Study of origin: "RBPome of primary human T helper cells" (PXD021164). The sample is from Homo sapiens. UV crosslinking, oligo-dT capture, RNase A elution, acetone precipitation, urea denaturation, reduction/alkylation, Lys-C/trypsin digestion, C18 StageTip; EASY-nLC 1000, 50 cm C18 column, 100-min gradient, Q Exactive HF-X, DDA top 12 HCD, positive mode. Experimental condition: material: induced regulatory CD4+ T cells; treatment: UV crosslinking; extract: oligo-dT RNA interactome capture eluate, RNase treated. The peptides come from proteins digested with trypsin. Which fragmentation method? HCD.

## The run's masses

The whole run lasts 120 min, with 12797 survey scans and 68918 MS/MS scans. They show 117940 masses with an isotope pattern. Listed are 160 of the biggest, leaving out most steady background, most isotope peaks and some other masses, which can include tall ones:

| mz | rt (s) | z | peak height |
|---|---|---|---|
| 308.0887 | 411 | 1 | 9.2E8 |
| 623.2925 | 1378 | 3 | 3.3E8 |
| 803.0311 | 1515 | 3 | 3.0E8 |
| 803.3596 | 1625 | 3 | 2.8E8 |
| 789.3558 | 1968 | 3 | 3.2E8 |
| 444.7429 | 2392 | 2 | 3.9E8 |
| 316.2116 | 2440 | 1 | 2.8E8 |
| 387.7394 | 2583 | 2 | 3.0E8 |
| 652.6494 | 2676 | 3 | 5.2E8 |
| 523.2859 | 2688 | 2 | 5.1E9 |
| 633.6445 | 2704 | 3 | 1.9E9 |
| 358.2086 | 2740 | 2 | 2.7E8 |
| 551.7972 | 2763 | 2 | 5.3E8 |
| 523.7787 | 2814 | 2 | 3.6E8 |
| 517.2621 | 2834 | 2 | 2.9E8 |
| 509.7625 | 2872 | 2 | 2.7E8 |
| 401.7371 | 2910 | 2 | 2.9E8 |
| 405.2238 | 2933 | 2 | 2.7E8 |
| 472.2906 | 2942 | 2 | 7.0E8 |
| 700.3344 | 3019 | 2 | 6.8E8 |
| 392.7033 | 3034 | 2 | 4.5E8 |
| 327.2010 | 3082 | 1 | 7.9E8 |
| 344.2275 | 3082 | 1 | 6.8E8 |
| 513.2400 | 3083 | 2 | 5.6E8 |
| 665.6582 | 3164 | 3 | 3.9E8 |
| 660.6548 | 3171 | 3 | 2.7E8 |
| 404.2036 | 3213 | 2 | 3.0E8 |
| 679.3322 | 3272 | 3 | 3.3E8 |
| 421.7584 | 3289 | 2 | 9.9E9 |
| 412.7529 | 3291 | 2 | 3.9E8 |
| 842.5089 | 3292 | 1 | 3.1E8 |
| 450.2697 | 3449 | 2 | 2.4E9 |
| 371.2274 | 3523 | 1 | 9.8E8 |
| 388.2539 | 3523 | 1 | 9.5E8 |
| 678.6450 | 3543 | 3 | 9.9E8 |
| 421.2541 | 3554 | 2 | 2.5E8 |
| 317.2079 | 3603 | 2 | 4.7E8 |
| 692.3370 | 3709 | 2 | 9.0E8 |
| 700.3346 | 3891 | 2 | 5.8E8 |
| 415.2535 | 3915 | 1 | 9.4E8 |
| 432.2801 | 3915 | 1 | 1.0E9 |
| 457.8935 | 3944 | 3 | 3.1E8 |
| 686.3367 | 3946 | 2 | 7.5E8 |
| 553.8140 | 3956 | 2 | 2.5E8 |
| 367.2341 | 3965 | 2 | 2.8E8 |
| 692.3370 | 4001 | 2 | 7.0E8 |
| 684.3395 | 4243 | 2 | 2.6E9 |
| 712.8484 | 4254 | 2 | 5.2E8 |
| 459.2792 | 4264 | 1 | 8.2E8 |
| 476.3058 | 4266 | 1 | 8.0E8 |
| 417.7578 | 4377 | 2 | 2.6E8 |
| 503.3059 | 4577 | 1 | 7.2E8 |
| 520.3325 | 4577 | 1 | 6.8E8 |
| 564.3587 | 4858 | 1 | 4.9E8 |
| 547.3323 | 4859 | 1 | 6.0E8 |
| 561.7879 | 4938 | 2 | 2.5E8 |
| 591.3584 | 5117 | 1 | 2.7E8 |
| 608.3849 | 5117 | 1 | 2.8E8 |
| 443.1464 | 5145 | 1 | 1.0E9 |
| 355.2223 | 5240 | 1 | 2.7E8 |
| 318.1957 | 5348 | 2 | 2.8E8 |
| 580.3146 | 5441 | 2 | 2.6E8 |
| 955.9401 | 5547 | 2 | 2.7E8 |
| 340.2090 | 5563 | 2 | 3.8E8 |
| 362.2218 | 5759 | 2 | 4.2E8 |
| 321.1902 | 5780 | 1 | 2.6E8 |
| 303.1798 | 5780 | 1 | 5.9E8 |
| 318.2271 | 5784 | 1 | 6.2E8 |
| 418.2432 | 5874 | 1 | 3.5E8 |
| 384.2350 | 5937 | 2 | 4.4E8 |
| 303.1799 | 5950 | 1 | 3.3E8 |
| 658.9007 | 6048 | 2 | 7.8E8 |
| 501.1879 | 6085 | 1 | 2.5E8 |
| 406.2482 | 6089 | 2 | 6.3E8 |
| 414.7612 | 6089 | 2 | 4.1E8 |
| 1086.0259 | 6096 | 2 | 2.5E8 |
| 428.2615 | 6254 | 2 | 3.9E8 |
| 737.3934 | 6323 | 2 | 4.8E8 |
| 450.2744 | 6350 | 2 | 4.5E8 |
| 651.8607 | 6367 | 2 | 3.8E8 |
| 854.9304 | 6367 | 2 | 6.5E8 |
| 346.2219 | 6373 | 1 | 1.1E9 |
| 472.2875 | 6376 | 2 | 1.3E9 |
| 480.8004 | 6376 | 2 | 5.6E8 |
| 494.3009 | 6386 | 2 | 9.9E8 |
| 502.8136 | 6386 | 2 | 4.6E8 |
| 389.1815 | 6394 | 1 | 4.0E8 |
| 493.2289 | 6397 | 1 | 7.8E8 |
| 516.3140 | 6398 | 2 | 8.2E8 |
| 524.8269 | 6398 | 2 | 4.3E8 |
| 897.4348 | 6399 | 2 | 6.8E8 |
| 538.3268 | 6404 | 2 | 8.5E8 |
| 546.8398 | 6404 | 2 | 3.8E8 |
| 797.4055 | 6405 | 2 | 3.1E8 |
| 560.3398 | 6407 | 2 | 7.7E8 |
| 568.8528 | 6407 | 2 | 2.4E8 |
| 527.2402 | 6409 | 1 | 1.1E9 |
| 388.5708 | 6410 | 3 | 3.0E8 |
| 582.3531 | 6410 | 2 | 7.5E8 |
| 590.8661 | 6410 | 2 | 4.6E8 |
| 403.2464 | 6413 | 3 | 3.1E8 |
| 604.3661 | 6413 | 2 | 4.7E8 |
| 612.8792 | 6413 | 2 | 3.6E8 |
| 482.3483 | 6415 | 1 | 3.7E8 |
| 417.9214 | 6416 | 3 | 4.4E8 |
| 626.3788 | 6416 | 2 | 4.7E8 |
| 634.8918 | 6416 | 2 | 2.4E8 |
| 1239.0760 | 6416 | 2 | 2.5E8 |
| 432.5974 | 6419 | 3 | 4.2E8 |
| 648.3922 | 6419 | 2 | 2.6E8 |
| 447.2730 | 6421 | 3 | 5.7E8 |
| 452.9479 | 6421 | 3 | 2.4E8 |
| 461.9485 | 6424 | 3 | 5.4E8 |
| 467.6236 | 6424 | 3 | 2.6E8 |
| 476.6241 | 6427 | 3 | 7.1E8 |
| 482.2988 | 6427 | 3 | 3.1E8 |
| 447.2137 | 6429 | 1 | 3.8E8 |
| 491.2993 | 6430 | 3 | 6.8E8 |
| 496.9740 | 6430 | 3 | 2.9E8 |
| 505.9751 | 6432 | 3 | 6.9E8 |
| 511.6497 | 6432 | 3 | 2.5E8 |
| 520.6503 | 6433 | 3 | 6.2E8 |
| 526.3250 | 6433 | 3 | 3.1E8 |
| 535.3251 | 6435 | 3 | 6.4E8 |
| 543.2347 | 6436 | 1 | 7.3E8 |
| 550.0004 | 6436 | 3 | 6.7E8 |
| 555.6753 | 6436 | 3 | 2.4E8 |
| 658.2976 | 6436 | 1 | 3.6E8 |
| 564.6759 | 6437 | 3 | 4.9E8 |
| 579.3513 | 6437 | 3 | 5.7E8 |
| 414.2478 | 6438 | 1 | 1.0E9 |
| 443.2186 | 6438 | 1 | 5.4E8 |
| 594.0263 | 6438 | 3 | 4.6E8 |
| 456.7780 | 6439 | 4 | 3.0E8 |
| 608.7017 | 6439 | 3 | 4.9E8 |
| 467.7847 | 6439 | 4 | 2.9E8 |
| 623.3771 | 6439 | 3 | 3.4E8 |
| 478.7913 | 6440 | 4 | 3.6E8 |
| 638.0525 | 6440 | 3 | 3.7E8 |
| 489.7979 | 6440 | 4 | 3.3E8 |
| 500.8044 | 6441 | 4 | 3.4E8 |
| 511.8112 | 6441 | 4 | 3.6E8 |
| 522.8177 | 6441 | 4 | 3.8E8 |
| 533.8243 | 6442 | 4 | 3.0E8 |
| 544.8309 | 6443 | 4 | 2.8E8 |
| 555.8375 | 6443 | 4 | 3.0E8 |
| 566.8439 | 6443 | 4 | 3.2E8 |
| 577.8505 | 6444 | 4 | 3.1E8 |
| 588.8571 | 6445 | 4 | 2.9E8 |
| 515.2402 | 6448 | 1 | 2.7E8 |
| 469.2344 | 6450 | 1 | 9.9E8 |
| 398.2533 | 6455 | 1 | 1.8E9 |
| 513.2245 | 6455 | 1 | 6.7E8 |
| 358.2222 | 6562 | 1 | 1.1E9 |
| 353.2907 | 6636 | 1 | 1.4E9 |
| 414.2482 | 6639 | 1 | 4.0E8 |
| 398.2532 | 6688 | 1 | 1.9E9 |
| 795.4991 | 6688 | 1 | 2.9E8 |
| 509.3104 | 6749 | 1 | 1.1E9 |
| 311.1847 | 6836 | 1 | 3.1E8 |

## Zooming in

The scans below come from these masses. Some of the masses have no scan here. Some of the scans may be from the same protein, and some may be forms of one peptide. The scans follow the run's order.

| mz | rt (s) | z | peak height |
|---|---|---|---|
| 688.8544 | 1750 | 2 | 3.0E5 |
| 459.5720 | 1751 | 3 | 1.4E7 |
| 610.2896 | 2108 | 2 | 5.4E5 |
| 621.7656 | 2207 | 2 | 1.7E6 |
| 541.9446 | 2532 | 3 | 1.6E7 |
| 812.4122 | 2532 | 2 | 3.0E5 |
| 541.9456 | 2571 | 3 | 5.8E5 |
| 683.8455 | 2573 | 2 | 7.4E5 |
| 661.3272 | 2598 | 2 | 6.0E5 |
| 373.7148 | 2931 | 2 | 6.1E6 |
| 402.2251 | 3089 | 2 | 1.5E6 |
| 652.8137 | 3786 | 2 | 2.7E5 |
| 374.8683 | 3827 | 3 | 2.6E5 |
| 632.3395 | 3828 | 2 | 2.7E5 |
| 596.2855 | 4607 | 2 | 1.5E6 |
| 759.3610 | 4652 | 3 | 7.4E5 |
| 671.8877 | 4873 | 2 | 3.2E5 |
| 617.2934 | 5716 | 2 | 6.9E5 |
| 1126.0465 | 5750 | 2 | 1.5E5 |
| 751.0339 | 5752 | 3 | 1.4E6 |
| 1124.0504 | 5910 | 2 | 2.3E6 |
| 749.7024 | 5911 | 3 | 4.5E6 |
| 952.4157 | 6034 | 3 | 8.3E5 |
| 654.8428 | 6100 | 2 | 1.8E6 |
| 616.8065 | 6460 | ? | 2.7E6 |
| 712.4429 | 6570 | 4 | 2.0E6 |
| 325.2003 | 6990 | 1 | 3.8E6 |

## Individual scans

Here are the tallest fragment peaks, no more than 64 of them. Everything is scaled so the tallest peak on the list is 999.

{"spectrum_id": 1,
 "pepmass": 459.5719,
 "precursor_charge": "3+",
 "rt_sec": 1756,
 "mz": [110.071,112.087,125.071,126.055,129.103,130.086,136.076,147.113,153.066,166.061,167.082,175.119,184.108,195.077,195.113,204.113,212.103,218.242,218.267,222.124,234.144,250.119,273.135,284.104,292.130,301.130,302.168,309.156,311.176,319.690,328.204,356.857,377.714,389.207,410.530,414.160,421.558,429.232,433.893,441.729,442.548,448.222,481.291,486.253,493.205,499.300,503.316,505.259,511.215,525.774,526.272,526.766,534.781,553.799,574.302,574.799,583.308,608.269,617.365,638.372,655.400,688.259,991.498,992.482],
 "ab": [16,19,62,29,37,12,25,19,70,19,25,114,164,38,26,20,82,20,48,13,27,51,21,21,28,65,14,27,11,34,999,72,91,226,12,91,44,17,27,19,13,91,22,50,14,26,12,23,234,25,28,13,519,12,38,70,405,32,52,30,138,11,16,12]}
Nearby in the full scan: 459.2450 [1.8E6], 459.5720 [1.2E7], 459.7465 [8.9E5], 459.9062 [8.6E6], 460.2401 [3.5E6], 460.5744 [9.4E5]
Peptide call: NPPPNSDPNLRR
Posterior probability: 99%
Fragment matches: y5++ 328.204 | y9++ 534.781 | y10++ 583.308 | int PPNSD 511.215 | y10+++ 389.207 | a2 184.108 | y5 655.400 | y1 175.119 | int PNSD 414.160 | b2 212.103 | y9+++ 356.857 | y10-NH3++ 574.799 | y8++ 486.253 | y11+++ 421.558 | b2-NH3 195.077 | y10-H2O++ 574.302 | y5-NH3++ 319.690 | int PPPNSD 608.269 | y5-NH3 638.372 | y9-NH3++ 526.272 | b3-NH3 292.130 | b3 309.156 | int PP 195.113 | y9-H2O++ 525.774 | int PNLR 481.291 | immonium R-NH3 112.087 | y7++ 429.232

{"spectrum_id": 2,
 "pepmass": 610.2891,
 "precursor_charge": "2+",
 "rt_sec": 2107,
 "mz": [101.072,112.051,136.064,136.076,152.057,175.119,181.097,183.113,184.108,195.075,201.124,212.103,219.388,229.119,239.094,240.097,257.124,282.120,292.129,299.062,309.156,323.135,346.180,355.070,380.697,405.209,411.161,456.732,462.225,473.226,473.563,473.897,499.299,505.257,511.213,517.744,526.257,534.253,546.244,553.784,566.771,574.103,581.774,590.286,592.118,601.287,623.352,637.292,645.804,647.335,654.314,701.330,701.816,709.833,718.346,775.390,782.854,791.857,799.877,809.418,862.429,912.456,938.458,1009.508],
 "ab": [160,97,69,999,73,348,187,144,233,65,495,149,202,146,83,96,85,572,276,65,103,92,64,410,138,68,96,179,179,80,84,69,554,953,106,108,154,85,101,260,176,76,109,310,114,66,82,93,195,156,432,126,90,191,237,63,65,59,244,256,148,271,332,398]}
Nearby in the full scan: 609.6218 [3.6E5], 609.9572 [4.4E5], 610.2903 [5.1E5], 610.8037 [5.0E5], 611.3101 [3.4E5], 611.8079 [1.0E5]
Peptide call: SH[+57.0215]EGETAYIR
Posterior probability: 90%
Fragment matches: immonium Y 136.076 | b2 282.120 | y1 175.119 | y8 938.458 | y7 809.418 | y9++ 566.771 | b3 411.161 | y5 623.352 | y7++ 405.209 | precursor-H2O++ 601.287

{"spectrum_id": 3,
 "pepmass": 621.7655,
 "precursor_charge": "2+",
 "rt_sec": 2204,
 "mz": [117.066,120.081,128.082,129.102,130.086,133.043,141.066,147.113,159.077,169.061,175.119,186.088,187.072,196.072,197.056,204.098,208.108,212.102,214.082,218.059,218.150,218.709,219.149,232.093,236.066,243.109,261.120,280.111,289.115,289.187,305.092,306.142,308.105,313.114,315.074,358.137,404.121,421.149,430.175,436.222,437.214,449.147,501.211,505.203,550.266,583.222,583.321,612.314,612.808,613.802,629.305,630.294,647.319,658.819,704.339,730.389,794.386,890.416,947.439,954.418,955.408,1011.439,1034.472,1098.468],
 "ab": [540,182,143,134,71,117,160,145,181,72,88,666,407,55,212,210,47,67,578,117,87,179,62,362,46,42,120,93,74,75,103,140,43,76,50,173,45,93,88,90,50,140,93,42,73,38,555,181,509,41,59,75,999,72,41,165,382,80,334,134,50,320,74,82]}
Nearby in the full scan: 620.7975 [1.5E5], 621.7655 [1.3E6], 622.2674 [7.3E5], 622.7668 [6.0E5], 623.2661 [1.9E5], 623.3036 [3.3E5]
Peptide call: [+57.0215]-SSGC[+57.0215]FPNM[+15.9949]AAK
Posterior probability: 85%
Also possible: something else 15%
Fragment matches: y6 647.319 | b2-H2O 214.082 | y6-CH4SO 583.321 | a1 117.066 | y7 794.386 | b2 232.093 | y9-CH4SO 947.439 | y9 1011.439 | a2 204.098 | immonium F 120.081 | y7-CH4SO 730.389 | y1 147.113 | b4 449.147 | y1-H2O 129.102 | y8 954.418 | a3 261.120 | int GC[+57.0215] 218.059 | immonium C(cam) 133.043 | int SGC[+57.0215] 305.092 | a4 421.149 | int C[+57.0215]F-CO 280.111 | int PNM[+15.9949]AA 501.211 | y4 436.222 | int PNM[+15.9949]A 430.175 | y2 218.150 | y10 1098.468 | y8-CH4SO 890.416 | y6-NH3 630.294 | y3 289.187 | b3 289.115 | y10-CH4SO 1034.472 | y5 550.266 | y1-NH3 130.086 | int PN 212.102 | int C[+57.0215]F 308.105

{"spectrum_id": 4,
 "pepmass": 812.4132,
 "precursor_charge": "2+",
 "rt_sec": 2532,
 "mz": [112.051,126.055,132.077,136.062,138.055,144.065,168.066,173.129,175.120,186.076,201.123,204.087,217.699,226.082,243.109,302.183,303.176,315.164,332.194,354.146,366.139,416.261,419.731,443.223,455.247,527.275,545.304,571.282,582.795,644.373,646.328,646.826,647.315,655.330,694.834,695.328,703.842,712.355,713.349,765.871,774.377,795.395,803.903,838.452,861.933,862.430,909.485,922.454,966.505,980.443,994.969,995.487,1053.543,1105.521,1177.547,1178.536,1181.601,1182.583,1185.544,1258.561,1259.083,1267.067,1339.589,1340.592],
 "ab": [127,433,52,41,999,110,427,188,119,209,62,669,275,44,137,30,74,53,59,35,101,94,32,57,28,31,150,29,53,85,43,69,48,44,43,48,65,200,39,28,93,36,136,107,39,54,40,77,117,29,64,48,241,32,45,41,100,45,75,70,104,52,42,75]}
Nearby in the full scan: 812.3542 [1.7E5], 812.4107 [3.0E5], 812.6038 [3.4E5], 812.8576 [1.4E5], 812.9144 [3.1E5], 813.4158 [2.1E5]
Peptide call: SINQQSGAH[+57.0215]VELQR
Posterior probability: 90%
Fragment matches: y9 1053.543 | y12++ 712.355 | a2 173.129 | y4 545.304 | precursor-NH3++ 803.903 | y1 175.120 | y8 966.505 | y6 838.452 | y10 1181.601 | y3 416.261 | y5 644.373 | y2 303.176 | y11-NH3++ 646.826 | y12-NH3++ 703.842 | b2 201.123 | b4 443.223 | b3 315.164 | y10-NH3++ 582.795 | y11++ 655.330 | y11-H2O++ 646.328 | y7 909.485 | y9++ 527.275 | b5 571.282 | b9 980.443 | y7++ 455.247

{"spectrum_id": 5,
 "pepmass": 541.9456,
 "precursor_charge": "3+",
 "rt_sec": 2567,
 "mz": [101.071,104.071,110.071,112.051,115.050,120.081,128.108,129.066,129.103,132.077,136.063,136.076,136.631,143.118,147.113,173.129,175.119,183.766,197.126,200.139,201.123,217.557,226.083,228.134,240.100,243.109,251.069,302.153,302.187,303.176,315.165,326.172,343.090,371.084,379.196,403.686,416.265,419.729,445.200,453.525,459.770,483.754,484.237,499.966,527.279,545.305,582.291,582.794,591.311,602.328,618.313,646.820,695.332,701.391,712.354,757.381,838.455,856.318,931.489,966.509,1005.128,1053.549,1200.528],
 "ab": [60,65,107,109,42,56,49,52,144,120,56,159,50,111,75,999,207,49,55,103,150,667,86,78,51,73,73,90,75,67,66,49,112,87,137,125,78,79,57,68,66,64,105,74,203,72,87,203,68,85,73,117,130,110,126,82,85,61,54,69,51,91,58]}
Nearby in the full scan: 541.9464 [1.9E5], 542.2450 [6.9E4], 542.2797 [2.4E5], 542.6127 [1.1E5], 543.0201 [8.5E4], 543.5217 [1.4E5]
Same neutral mass as scan 4, at another charge. A modification may sit on another residue here, which would move the fragments between the two sites. Recurring here: scan 4's y1, y2, y3, y6, y8, y9, y9++ and y12++.
Peptide call: SINQQSGAHVE[+57.0215]LQR
Posterior probability: 60%
Also possible: SINQQSGAH[+57.0215]VELQR 15%; something else 25%
Too few site-determining ions to place the modification firmly.
Fragment matches (best match): a2 173.129 | y1 175.119 | y9++ 527.279 | y10-NH3++ 582.794 | b2 201.123 | y12++ 712.354 | y11-NH3++ 646.820 | y5 701.391 | immonium H 110.071 | int IN-CO 200.139 | y9 1053.549 | y10-H2O++ 582.291 | y6 838.455 | y4 602.328 | y6++ 419.729 | int IN 228.134 | y3 416.265 | int NQ 243.109 | y8 966.509 | y10++ 591.311 | y2 303.176 | b3 315.165 | y8++ 483.754 | immonium Q 101.071 | int GA 129.066

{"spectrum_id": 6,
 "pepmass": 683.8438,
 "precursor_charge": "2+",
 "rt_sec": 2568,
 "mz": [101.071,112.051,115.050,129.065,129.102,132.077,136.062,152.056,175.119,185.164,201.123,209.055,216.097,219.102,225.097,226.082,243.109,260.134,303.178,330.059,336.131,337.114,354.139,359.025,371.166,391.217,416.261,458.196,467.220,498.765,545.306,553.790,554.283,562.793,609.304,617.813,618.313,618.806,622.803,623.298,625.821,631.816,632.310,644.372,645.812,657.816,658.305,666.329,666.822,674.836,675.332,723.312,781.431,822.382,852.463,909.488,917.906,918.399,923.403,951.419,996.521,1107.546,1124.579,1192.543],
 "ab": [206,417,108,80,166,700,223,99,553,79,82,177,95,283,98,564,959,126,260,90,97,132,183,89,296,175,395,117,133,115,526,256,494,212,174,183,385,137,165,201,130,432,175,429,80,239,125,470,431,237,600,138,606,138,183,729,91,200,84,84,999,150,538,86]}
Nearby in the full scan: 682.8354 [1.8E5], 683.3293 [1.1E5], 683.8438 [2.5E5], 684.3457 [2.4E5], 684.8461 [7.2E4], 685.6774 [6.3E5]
Against scan 4, this peptide measures about 257.14 Da lighter. Shared peaks include scan 4's y1, y2, y3, y4 and y5. Moved by the same mass: that scan's b9 to 723.312 (b7 here).
Peptide call: NQQSGAHVELQR
Posterior probability: 99%
Fragment matches: y9 996.521 | b2 243.109 | y8 909.488 | y6 781.431 | precursor-NH3++ 675.332 | b2-NH3 226.082 | y1 175.119 | y10 1124.579 | y4 545.306 | y10-NH3++ 554.283 | y5 644.372 | y3 416.261 | y11-NH3++ 618.313 | b3 371.166 | y2 303.178 | y10-H2O++ 553.790 | precursor-H2O++ 674.836 | y10++ 562.793 | immonium Q 101.071 | b3-NH3 354.139 | y11-H2O++ 617.813 | y7 852.463 | y6++ 391.217 | y10-NH3 1107.546 | b8 822.382 | b7 723.312 | b4 458.196 | y9++ 498.765 | b2-H2O 225.097 | int QS 216.097 | b9 951.419 | int GA 129.065

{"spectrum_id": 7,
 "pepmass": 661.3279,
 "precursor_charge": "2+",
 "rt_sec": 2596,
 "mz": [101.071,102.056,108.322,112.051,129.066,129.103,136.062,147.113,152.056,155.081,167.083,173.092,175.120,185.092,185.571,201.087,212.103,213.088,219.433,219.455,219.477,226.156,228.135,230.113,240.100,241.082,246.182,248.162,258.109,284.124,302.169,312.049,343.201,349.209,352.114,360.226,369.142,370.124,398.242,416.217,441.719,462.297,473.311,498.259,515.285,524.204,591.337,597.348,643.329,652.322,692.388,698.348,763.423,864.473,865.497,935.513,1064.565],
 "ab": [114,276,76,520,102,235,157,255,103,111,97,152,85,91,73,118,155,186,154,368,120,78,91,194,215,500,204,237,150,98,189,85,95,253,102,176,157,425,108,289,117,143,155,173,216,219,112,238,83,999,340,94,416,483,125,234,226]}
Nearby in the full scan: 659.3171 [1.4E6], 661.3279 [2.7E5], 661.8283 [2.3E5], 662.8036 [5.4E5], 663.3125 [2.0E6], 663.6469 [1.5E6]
Peptide call: QEEATATELTTK
Posterior probability: 99%
Fragment matches: precursor-H2O++ 652.322 | b2-NH3 241.082 | y8 864.473 | b3-NH3 370.124 | y7 763.423 | y6 692.388 | immonium E 102.056 | y1 147.113 | y3 349.209 | y2 248.162 | y1-H2O 129.103 | y9 935.513 | y10 1064.565 | b2-H2O 240.100 | a2 230.113 | b3-H2O 369.142 | int AT 173.092 | b2 258.109 | y4 462.297 | int EA 201.087 | a1 101.071 | y5 591.337 | int AT-H2O 155.081

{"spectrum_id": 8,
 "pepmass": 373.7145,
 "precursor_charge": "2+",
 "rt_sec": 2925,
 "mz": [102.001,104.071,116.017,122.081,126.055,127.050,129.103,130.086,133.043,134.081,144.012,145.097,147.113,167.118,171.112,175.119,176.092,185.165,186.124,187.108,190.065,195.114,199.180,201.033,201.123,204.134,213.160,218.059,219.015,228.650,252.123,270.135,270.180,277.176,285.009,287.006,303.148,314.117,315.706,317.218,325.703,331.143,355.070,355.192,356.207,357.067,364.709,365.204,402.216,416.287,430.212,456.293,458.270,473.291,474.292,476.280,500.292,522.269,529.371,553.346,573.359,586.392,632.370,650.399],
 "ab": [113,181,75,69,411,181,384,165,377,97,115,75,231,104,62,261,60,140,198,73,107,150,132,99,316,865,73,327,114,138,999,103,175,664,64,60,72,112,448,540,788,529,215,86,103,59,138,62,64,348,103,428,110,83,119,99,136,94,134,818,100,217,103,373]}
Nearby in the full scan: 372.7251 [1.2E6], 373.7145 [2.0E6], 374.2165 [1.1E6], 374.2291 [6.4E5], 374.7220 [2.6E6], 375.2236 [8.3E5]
Peptide call: C[+57.0215]GLVIGK
Posterior probability: 99%
Fragment matches: y2 204.134 | y3 317.218 | b3 331.143 | y1-H2O 129.103 | a1 133.043 | y4 416.287 | b2 218.059 | y1 147.113 | y6 586.392 | y2-H2O 186.124 | int GLV 270.180 | y1-NH3 130.086 | precursor-H2O++ 364.709 | y5 529.371 | a2 190.065 | b4 430.212 | y2-NH3 187.108 | a3 303.148 | a4 402.216 | precursor-NH3++ 365.204

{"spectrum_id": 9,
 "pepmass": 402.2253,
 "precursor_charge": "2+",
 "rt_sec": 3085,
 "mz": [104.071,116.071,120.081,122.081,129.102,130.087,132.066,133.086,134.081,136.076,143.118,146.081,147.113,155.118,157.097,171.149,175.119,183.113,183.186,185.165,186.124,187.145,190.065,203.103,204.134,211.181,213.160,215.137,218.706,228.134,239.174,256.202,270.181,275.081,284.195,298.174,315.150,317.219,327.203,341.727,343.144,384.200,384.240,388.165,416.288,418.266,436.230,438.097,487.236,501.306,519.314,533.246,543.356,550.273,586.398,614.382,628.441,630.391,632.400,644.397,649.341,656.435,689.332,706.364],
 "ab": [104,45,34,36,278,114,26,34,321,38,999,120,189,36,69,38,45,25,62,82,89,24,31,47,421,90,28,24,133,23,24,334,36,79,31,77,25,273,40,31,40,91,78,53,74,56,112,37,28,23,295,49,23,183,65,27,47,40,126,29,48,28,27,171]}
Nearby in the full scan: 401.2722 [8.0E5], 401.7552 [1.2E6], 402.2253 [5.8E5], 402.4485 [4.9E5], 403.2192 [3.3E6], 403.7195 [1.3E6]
Compared with scan 8, the neutral mass is about 57.02 Da heavier. The peaks in common include that scan's y1, y2, y3, y4 and y6. Shifted by that mass: scan 8's b2 to 275.081, b3 to 388.165, b4 to 487.236.
Peptide call: [+57.0215]-C[+57.0215]GLVIGK
Posterior probability: 90%
Fragment matches: y2 204.134 | y1-H2O 129.102 | y3 317.219 | y1 147.113 | y1-NH3 130.087 | y2-H2O 186.124 | b2 275.081 | y4 416.288 | y6 586.398 | b3 388.165 | int GLV 270.181 | a1 190.065 | b4 487.236

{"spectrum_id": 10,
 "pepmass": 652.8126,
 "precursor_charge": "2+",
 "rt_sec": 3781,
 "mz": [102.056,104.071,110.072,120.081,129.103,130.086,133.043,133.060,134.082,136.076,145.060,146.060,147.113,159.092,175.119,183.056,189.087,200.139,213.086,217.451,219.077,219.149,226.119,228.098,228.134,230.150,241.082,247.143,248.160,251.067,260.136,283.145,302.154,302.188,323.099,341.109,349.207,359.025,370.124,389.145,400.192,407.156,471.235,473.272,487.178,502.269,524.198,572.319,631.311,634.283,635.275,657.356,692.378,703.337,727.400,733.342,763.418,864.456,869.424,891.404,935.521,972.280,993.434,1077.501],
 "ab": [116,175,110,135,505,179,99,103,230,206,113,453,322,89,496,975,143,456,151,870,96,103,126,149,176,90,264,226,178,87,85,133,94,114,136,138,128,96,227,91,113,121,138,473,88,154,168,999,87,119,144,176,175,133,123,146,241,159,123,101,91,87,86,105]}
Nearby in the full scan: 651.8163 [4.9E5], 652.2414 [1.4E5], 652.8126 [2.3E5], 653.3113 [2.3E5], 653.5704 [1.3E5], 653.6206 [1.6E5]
Against scan 7, the neutral mass is about 17.03 Da lighter. The peaks in common include scan 7's y1, y2, y3, y6 and y7. Moved by the same mass: that scan's b2 to 241.082.
Peptide call: [-17.0265]-QEEATATELTTK
Posterior probability: 99%
Fragment matches: y1-H2O 129.103 | y1 147.113 | b2 241.082 | y7 763.418 | b3 370.124 | y1-NH3 130.086 | y2 248.160 | y6 692.378 | b5-H2O 524.198 | a2 213.086 | y3 349.207 | immonium E 102.056 | y2-H2O 230.150

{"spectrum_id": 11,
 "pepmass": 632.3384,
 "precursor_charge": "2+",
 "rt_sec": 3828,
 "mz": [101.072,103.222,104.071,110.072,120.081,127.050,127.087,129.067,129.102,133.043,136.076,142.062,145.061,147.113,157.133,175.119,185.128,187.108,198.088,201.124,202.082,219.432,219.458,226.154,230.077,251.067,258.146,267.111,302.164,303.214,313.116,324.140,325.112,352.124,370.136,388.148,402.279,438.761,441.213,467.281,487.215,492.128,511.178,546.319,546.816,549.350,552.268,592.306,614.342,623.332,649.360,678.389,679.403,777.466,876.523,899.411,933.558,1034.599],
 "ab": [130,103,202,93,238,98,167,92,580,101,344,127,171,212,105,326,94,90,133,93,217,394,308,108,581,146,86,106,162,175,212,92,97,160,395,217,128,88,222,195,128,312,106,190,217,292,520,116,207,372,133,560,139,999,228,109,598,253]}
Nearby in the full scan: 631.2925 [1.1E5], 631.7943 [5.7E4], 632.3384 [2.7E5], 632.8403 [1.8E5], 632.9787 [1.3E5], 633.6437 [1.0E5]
Peptide call: [+57.0215]-DGTGVVEFVRK
Posterior probability: 80%
Also possible: D[+57.0215]GTGVVEFVRK 10%
Too few site-determining ions to place the modification firmly.
Fragment matches (best match): y6 777.466 | y8 933.558 | b2 230.077 | y1-H2O 129.102 | y5 678.389 | b4-H2O 370.136 | precursor-H2O++ 623.332 | y4 549.350 | y9 1034.599 | immonium F 120.081 | y7 876.523 | a2 202.082 | b4 388.148 | y10++ isotope 546.816 | b3-H2O 313.116 | y1 147.113 | y8++ 467.281 | y10++ 546.319 | y2 303.214 | a1 145.061 | b5 487.215 | y3 402.279 | y7++ 438.761 | int TGV 258.146

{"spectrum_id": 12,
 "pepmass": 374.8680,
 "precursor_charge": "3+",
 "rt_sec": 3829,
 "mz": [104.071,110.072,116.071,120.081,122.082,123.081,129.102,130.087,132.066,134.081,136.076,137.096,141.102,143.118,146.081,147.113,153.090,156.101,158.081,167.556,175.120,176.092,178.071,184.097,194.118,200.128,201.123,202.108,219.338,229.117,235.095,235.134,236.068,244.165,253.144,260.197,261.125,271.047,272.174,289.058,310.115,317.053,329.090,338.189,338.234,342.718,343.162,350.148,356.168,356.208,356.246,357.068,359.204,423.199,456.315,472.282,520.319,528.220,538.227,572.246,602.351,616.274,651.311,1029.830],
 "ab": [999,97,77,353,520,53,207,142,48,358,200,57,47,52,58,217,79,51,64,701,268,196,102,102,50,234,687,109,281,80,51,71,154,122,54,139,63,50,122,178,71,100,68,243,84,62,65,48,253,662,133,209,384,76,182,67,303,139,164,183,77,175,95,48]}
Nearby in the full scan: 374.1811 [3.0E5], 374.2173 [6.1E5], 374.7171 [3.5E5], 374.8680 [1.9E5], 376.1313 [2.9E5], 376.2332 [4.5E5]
Peptide call: DLHGDLLSPR
Posterior probability: 99%
Fragment matches: a2 201.123 | y3 359.204 | y1 175.120 | b5 538.227 | y2 272.174 | immonium H 110.072 | b6 651.311 | b2 229.117 | b4 423.199 | int HGD 310.115 | y4 472.282 | y7+++ 253.144

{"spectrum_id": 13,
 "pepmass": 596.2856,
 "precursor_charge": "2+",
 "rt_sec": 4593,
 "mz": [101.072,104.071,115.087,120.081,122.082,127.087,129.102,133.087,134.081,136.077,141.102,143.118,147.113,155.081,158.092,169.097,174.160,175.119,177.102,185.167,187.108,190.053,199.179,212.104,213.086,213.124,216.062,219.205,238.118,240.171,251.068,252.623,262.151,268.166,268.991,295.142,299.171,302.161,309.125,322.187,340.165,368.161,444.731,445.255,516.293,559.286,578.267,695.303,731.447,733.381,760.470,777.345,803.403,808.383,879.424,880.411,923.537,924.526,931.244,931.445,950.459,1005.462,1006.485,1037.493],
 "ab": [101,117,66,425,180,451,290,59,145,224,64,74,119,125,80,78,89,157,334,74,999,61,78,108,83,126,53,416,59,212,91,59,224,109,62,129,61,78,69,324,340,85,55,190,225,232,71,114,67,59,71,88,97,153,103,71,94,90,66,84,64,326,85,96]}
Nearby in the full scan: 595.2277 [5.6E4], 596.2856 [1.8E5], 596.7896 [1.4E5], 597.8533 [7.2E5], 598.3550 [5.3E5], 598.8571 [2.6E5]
Peptide call: GPGTALEEDFR
Posterior probability: 99%
Fragment matches: a2 127.087 | immonium F 120.081 | y2 322.187 | y1 175.119 | y6 808.383 | b4-H2O 295.142 | b2 155.081 | y5 695.303 | b3 212.104 | y7 879.424 | y9 1037.493 | y1-NH3 158.092

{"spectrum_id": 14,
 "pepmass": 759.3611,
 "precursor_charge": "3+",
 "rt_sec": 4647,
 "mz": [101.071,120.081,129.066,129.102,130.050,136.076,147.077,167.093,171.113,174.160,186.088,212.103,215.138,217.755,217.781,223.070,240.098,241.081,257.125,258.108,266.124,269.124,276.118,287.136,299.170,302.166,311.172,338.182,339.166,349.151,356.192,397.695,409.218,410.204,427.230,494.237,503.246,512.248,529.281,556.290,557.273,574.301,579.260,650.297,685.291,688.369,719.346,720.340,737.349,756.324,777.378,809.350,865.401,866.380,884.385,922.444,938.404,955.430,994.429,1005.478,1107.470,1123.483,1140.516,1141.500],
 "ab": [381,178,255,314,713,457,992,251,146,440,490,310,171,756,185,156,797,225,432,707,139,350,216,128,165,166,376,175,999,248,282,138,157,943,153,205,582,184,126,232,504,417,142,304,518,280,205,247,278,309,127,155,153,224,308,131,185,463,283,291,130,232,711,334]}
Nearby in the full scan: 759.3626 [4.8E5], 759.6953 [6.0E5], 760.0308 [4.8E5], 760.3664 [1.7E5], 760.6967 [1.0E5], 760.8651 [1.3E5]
Peptide call: QQVAFYGQTLGQAQAH[+57.0215]SQEQ
Posterior probability: 70%
Also possible: something else 30%
Fragment matches: b3-NH3 339.166 | y1 147.077 | b4-NH3 410.204 | b2-NH3 240.098 | y1-NH3 130.050 | y10 1140.516 | y2-H2O 258.108 | y5 685.291 | b5-NH3 557.273 | int GQ 186.088 | y8 955.430 | immonium Y 136.076 | b2 257.125 | b5 574.301 | a1 101.071 | int GQT-H2O 269.124 | y6 756.324 | y7 884.385 | b9-H2O 1005.478 | b3 356.192 | y1-H2O 129.066 | int YGQ 349.151 | b6-NH3 720.340 | y10-NH3 1123.483 | b5-H2O 556.290 | y7-H2O 866.380 | y2 276.118 | b6-H2O 719.346 | y8-NH3 938.404 | immonium F 120.081 | b3-H2O 338.182 | int TL 215.138 | int QVA 299.170 | b4-H2O 409.218 | b4 427.230 | int VA 171.113 | int AH[+57.0215] 266.124 | b8 922.444 | int GQT 287.136

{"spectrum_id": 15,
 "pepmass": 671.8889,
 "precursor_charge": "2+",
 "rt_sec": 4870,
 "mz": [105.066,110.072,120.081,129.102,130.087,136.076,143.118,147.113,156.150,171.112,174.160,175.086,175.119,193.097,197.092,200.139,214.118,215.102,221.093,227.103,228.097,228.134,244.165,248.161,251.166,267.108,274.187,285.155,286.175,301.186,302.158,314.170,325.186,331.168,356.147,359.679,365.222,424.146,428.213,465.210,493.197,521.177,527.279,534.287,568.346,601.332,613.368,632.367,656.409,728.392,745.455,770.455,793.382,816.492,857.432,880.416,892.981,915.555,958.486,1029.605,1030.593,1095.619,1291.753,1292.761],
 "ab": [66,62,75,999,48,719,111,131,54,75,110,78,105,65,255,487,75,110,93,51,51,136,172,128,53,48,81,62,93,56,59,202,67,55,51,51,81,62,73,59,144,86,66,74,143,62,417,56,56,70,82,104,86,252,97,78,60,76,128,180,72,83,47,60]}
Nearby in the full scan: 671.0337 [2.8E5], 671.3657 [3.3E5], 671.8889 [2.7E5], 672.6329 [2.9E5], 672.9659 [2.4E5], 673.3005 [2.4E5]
Peptide call: [+42.0106]-TAVNVALIRDTK
Posterior probability: 99%
Fragment matches: y1-H2O 129.102 | b2-H2O 197.092 | y7 816.492 | b3 314.170 | y9 1029.605 | y1 147.113 | y2 248.161 | b2 215.102 | a3 286.175 | b10 1095.619 | y6 745.455 | y8 915.555 | b4 428.213 | b5 527.279 | int AVN 285.155 | y5 632.367 | y1-NH3 130.087

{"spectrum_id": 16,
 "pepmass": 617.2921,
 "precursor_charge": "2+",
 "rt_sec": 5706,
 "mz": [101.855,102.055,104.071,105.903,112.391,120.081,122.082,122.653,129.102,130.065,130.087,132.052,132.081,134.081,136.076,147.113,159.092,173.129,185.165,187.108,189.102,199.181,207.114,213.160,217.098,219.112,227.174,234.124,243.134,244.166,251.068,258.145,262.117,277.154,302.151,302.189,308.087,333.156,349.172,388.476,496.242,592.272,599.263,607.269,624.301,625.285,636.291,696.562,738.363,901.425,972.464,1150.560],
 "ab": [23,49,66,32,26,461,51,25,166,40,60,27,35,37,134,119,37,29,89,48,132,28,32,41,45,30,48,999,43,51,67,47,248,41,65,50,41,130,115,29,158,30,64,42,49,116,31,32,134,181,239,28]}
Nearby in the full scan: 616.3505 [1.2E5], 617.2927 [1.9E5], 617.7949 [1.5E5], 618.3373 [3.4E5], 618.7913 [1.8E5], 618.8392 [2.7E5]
Peptide call: [+57.0215]-GFAYIEFSDK
Posterior probability: 70%
Also possible: something else 30%
Fragment matches: a2 234.124 | immonium F 120.081 | b2 262.117 | b8 972.464 | y7 901.425 | y1-H2O 129.102 | y4 496.242 | y6 738.363 | immonium Y 136.076 | b3 333.156 | y1 147.113 | y5 625.285 | y3 349.172 | y1-NH3 130.087 | immonium E 102.055 | int IE 243.134 | y5-H2O 607.269 | int YI 277.154 | int FA 219.112

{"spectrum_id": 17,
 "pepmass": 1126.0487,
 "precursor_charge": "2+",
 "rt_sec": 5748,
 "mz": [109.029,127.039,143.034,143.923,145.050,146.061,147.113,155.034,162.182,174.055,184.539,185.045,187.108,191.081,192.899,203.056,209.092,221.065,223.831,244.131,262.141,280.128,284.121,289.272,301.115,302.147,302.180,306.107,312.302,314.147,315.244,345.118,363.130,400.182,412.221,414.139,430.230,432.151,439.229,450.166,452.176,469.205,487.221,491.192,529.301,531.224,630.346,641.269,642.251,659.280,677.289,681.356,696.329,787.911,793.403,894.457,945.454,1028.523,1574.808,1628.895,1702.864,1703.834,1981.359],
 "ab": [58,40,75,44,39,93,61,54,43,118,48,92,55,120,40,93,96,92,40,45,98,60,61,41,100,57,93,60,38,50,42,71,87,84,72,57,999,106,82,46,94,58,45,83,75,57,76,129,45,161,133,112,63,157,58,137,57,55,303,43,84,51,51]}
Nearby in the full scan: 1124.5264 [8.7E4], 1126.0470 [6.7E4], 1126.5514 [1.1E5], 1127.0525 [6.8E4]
Peptide call: GDW[+3.9949]SVGAPGGVQEITYTVPADK
Posterior probability: 85%
Also possible: something else 15%
Fragment matches: y4 430.230 | y15 1574.808 | b7-H2O 659.280 | y15++ 787.911 | y8 894.457 | b7 677.289 | b4-H2O 432.151 | y2 262.141 | b3 363.130 | y17 1702.864 | int PGGVQ 439.229 | y6 630.346 | y5 529.301 | y4-H2O 412.221 | b3-H2O 345.118 | y1 147.113 | int DW[+3.9949] 306.107 | y7 793.403 | b5-H2O 531.224 | int SV 187.108 | b4 450.166 | y2-H2O 244.131

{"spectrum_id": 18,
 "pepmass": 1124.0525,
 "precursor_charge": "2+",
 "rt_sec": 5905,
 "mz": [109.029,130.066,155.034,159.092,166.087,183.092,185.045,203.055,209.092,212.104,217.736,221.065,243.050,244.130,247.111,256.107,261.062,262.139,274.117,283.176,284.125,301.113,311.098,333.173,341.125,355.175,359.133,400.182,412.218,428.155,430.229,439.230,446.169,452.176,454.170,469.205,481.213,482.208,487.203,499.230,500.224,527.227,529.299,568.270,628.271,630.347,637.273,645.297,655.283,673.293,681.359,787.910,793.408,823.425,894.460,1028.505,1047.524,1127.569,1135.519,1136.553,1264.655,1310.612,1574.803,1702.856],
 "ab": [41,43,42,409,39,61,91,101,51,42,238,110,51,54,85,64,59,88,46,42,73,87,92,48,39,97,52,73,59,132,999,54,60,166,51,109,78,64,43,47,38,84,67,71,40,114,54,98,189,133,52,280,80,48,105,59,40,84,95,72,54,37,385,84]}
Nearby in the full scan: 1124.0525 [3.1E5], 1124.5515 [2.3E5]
Against scan 17, this peptide measures about 3.99 Da lighter. Recurring here: scan 17's y4, y5, y6, y7, y8, y15, y15++ and y17. Shifted by that mass: that scan's b3 to 359.133, b4 to 446.169, b7 to 673.293.
Peptide call: GDWSVGAPGGVQEITYTVPADK
Posterior probability: 99%
Fragment matches: y4 430.229 | immonium W 159.092 | y15 1574.803 | y15++ 787.910 | b7-H2O 655.283 | b7 673.293 | b4-H2O 428.155 | y6 630.347 | y8 894.460 | a7 645.297 | y2 262.139 | b5-H2O 527.227 | y17 1702.856 | y7 793.408 | int PAD 284.125 | int PGGVQE 568.270 | y5 529.299 | int WS-H2O 256.107 | b4 446.169 | y4-H2O 412.218 | y11 1264.655 | int PGGVQ 439.230 | y2-H2O 244.130 | b3 359.133 | y16++ 823.425 | y3 333.173 | int WS 274.117 | int PGG 212.104 | b3-H2O 341.125

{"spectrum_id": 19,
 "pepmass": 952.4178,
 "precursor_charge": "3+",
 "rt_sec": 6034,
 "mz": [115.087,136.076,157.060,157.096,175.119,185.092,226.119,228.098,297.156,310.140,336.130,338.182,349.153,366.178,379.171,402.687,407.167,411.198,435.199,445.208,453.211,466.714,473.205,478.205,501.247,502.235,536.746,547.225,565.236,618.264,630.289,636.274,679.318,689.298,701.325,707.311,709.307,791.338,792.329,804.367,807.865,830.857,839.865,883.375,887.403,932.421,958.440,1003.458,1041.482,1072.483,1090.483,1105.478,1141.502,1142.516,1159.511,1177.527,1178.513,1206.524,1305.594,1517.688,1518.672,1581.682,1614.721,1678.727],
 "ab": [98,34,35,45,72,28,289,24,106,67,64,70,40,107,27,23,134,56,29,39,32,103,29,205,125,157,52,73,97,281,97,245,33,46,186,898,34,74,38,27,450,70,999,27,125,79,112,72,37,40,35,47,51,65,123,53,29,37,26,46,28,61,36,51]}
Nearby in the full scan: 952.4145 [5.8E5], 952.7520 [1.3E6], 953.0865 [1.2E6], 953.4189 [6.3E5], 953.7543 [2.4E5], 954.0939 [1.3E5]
Peptide call: [-17.0265]-QSHAASAAPQASSPPDYTM[+15.9949]AWAEYYR
Posterior probability: 99%
Fragment matches: y13++ 839.865 | b8 707.311 | y13-CH4SO++ 807.865 | int PQ 226.119 | b7-H2O 618.264 | b7 636.274 | b5 478.205 | y5 701.325 | b11++ 502.235 | b4 407.167 | y6 887.403 | y3 501.247 | b13-H2O 1159.511 | y7 958.440 | int APQ 297.156 | b10++ 466.714 | y4 630.289 | b6 565.236 | b10 932.421 | y12++ 791.338 | b6-H2O 547.225 | b11 1003.458 | y1 175.119 | y2 338.182 | y13-H2O++ 830.857 | int PPD 310.140 | b3 336.130 | y12 1581.682 | b13 1177.527 | b12-H2O++ 536.746 | y13 1678.727 | y8 1105.478 | b8-H2O 689.298 | int SP-CO 157.096 | b12-H2O 1072.483 | y9 1206.524 | y8-CH4SO 1041.482 | y13-CH4SO 1614.721 | b12 1090.483 | immonium Y 136.076 | a8 679.318 | y6-H2O++ 435.199 | int PPDY 473.205 | int SP 185.092 | y14++ 883.375 | b9 804.367 | a4 379.171 | y10-CH4SO 1305.594 | b9++ 402.687

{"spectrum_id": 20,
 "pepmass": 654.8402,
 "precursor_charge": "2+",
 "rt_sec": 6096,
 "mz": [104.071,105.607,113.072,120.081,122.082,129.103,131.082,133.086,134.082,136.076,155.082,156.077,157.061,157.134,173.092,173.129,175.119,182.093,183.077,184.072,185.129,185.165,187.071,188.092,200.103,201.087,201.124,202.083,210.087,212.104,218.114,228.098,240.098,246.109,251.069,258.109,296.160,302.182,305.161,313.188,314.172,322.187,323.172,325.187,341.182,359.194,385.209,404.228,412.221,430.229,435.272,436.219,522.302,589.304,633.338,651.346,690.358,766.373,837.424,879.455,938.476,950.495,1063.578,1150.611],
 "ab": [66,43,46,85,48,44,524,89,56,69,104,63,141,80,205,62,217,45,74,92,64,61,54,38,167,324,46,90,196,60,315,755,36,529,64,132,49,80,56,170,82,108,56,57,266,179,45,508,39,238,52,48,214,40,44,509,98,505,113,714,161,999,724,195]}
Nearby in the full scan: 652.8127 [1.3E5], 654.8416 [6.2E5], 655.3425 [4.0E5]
Peptide call: [+57.0215]-TSLALDESLFR
Posterior probability: 90%
Fragment matches: y8 950.495 | b2-H2O 228.098 | y9 1063.578 | y7 879.455 | b2 246.109 | a1 131.082 | y5 651.346 | y6 766.373 | a2 218.114 | b3-H2O 341.182 | b4 430.229 | y1 175.119 | y4 522.302 | y10 1150.611 | b3 359.194 | y2 322.187 | immonium F 120.081 | int LA-CO 157.134 | int LA 185.129 | int SL-CO 173.129 | y2-NH3 305.161 | y3 435.272 | int SL 201.124 | y5-H2O 633.338 | b4-H2O 412.221

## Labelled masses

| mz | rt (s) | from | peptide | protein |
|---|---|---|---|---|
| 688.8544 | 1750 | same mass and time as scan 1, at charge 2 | NPPPNSDPNLRR | FUBP3 |
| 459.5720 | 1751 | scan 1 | NPPPNSDPNLRR | FUBP3 |
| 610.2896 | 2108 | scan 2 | SH[+57.0215]EGETAYIR | SRSF1 |
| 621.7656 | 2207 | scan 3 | [+57.0215]-SSGC[+57.0215]FPNM[+15.9949]AAK | FUBP3 |
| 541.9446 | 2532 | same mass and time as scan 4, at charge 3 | SINQQSGAH[+57.0215]VELQR | FUBP3 |
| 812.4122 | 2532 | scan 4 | SINQQSGAH[+57.0215]VELQR | FUBP3 |
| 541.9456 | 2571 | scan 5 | SINQQSGAHVE[+57.0215]LQR (uncertain) | FUBP3, if the peptide is right |
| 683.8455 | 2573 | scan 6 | NQQSGAHVELQR | FUBP3 |
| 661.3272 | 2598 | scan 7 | QEEATATELTTK | MKRN1 (or a close relative) |
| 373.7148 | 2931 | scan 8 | C[+57.0215]GLVIGK | FUBP3 |
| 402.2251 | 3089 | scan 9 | [+57.0215]-C[+57.0215]GLVIGK | FUBP3 |
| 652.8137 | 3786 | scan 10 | [-17.0265]-QEEATATELTTK | MKRN1 (or a close relative) |
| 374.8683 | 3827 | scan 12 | DLHGDLLSPR | ZC3H12D |
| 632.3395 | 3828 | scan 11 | [+57.0215]-DGTGVVEFVRK (site uncertain) | SRSF1 |
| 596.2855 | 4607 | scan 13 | GPGTALEEDFR | ZC3H12D |
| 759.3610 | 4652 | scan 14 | QQVAFYGQTLGQAQAH[+57.0215]SQEQ (uncertain) | FUBP3, if the peptide is right |
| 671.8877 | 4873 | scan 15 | [+42.0106]-TAVNVALIRDTK | MBNL3 |
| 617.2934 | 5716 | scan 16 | [+57.0215]-GFAYIEFSDK (uncertain) | PABPN1 (or a close relative), if the peptide is right |
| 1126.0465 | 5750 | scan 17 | GDW[+3.9949]SVGAPGGVQEITYTVPADK | FUBP3 |
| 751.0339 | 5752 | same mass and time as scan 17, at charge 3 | GDW[+3.9949]SVGAPGGVQEITYTVPADK | FUBP3 |
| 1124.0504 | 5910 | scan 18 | GDWSVGAPGGVQEITYTVPADK | FUBP3 |
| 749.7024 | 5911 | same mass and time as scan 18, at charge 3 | GDWSVGAPGGVQEITYTVPADK | FUBP3 |
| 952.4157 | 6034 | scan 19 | [-17.0265]-QSHAASAAPQASSPPDYTM[+15.9949]AWAEYYR | FUBP3 |
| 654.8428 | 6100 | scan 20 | [+57.0215]-TSLALDESLFR | PABPN1 (or a close relative) |
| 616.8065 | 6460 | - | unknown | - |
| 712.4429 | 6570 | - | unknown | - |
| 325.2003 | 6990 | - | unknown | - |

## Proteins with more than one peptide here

- Scans 1, 3, 4, 6, 8, 9, 17, 18 and 19: 7 peptides of Far upstream element-binding protein 3 (FUBP3, Q96I24). These scans cover residues 344-372, 379-404, 457-467 and 527-552 of its 572 residues. Scans 5 and 14 may belong here too.
- Scans 2 and 11: 2 peptides of Serine/arginine-rich splicing factor 1 (SRSF1, Q07955). These scans cover residues 155-165 and 182-191 of its 248 residues.
- Scans 12 and 13: 2 peptides of Probable ribonuclease ZC3H12D (ZC3H12D, A2A288). These scans cover residues 73-83 and 421-430 of its 527 residues.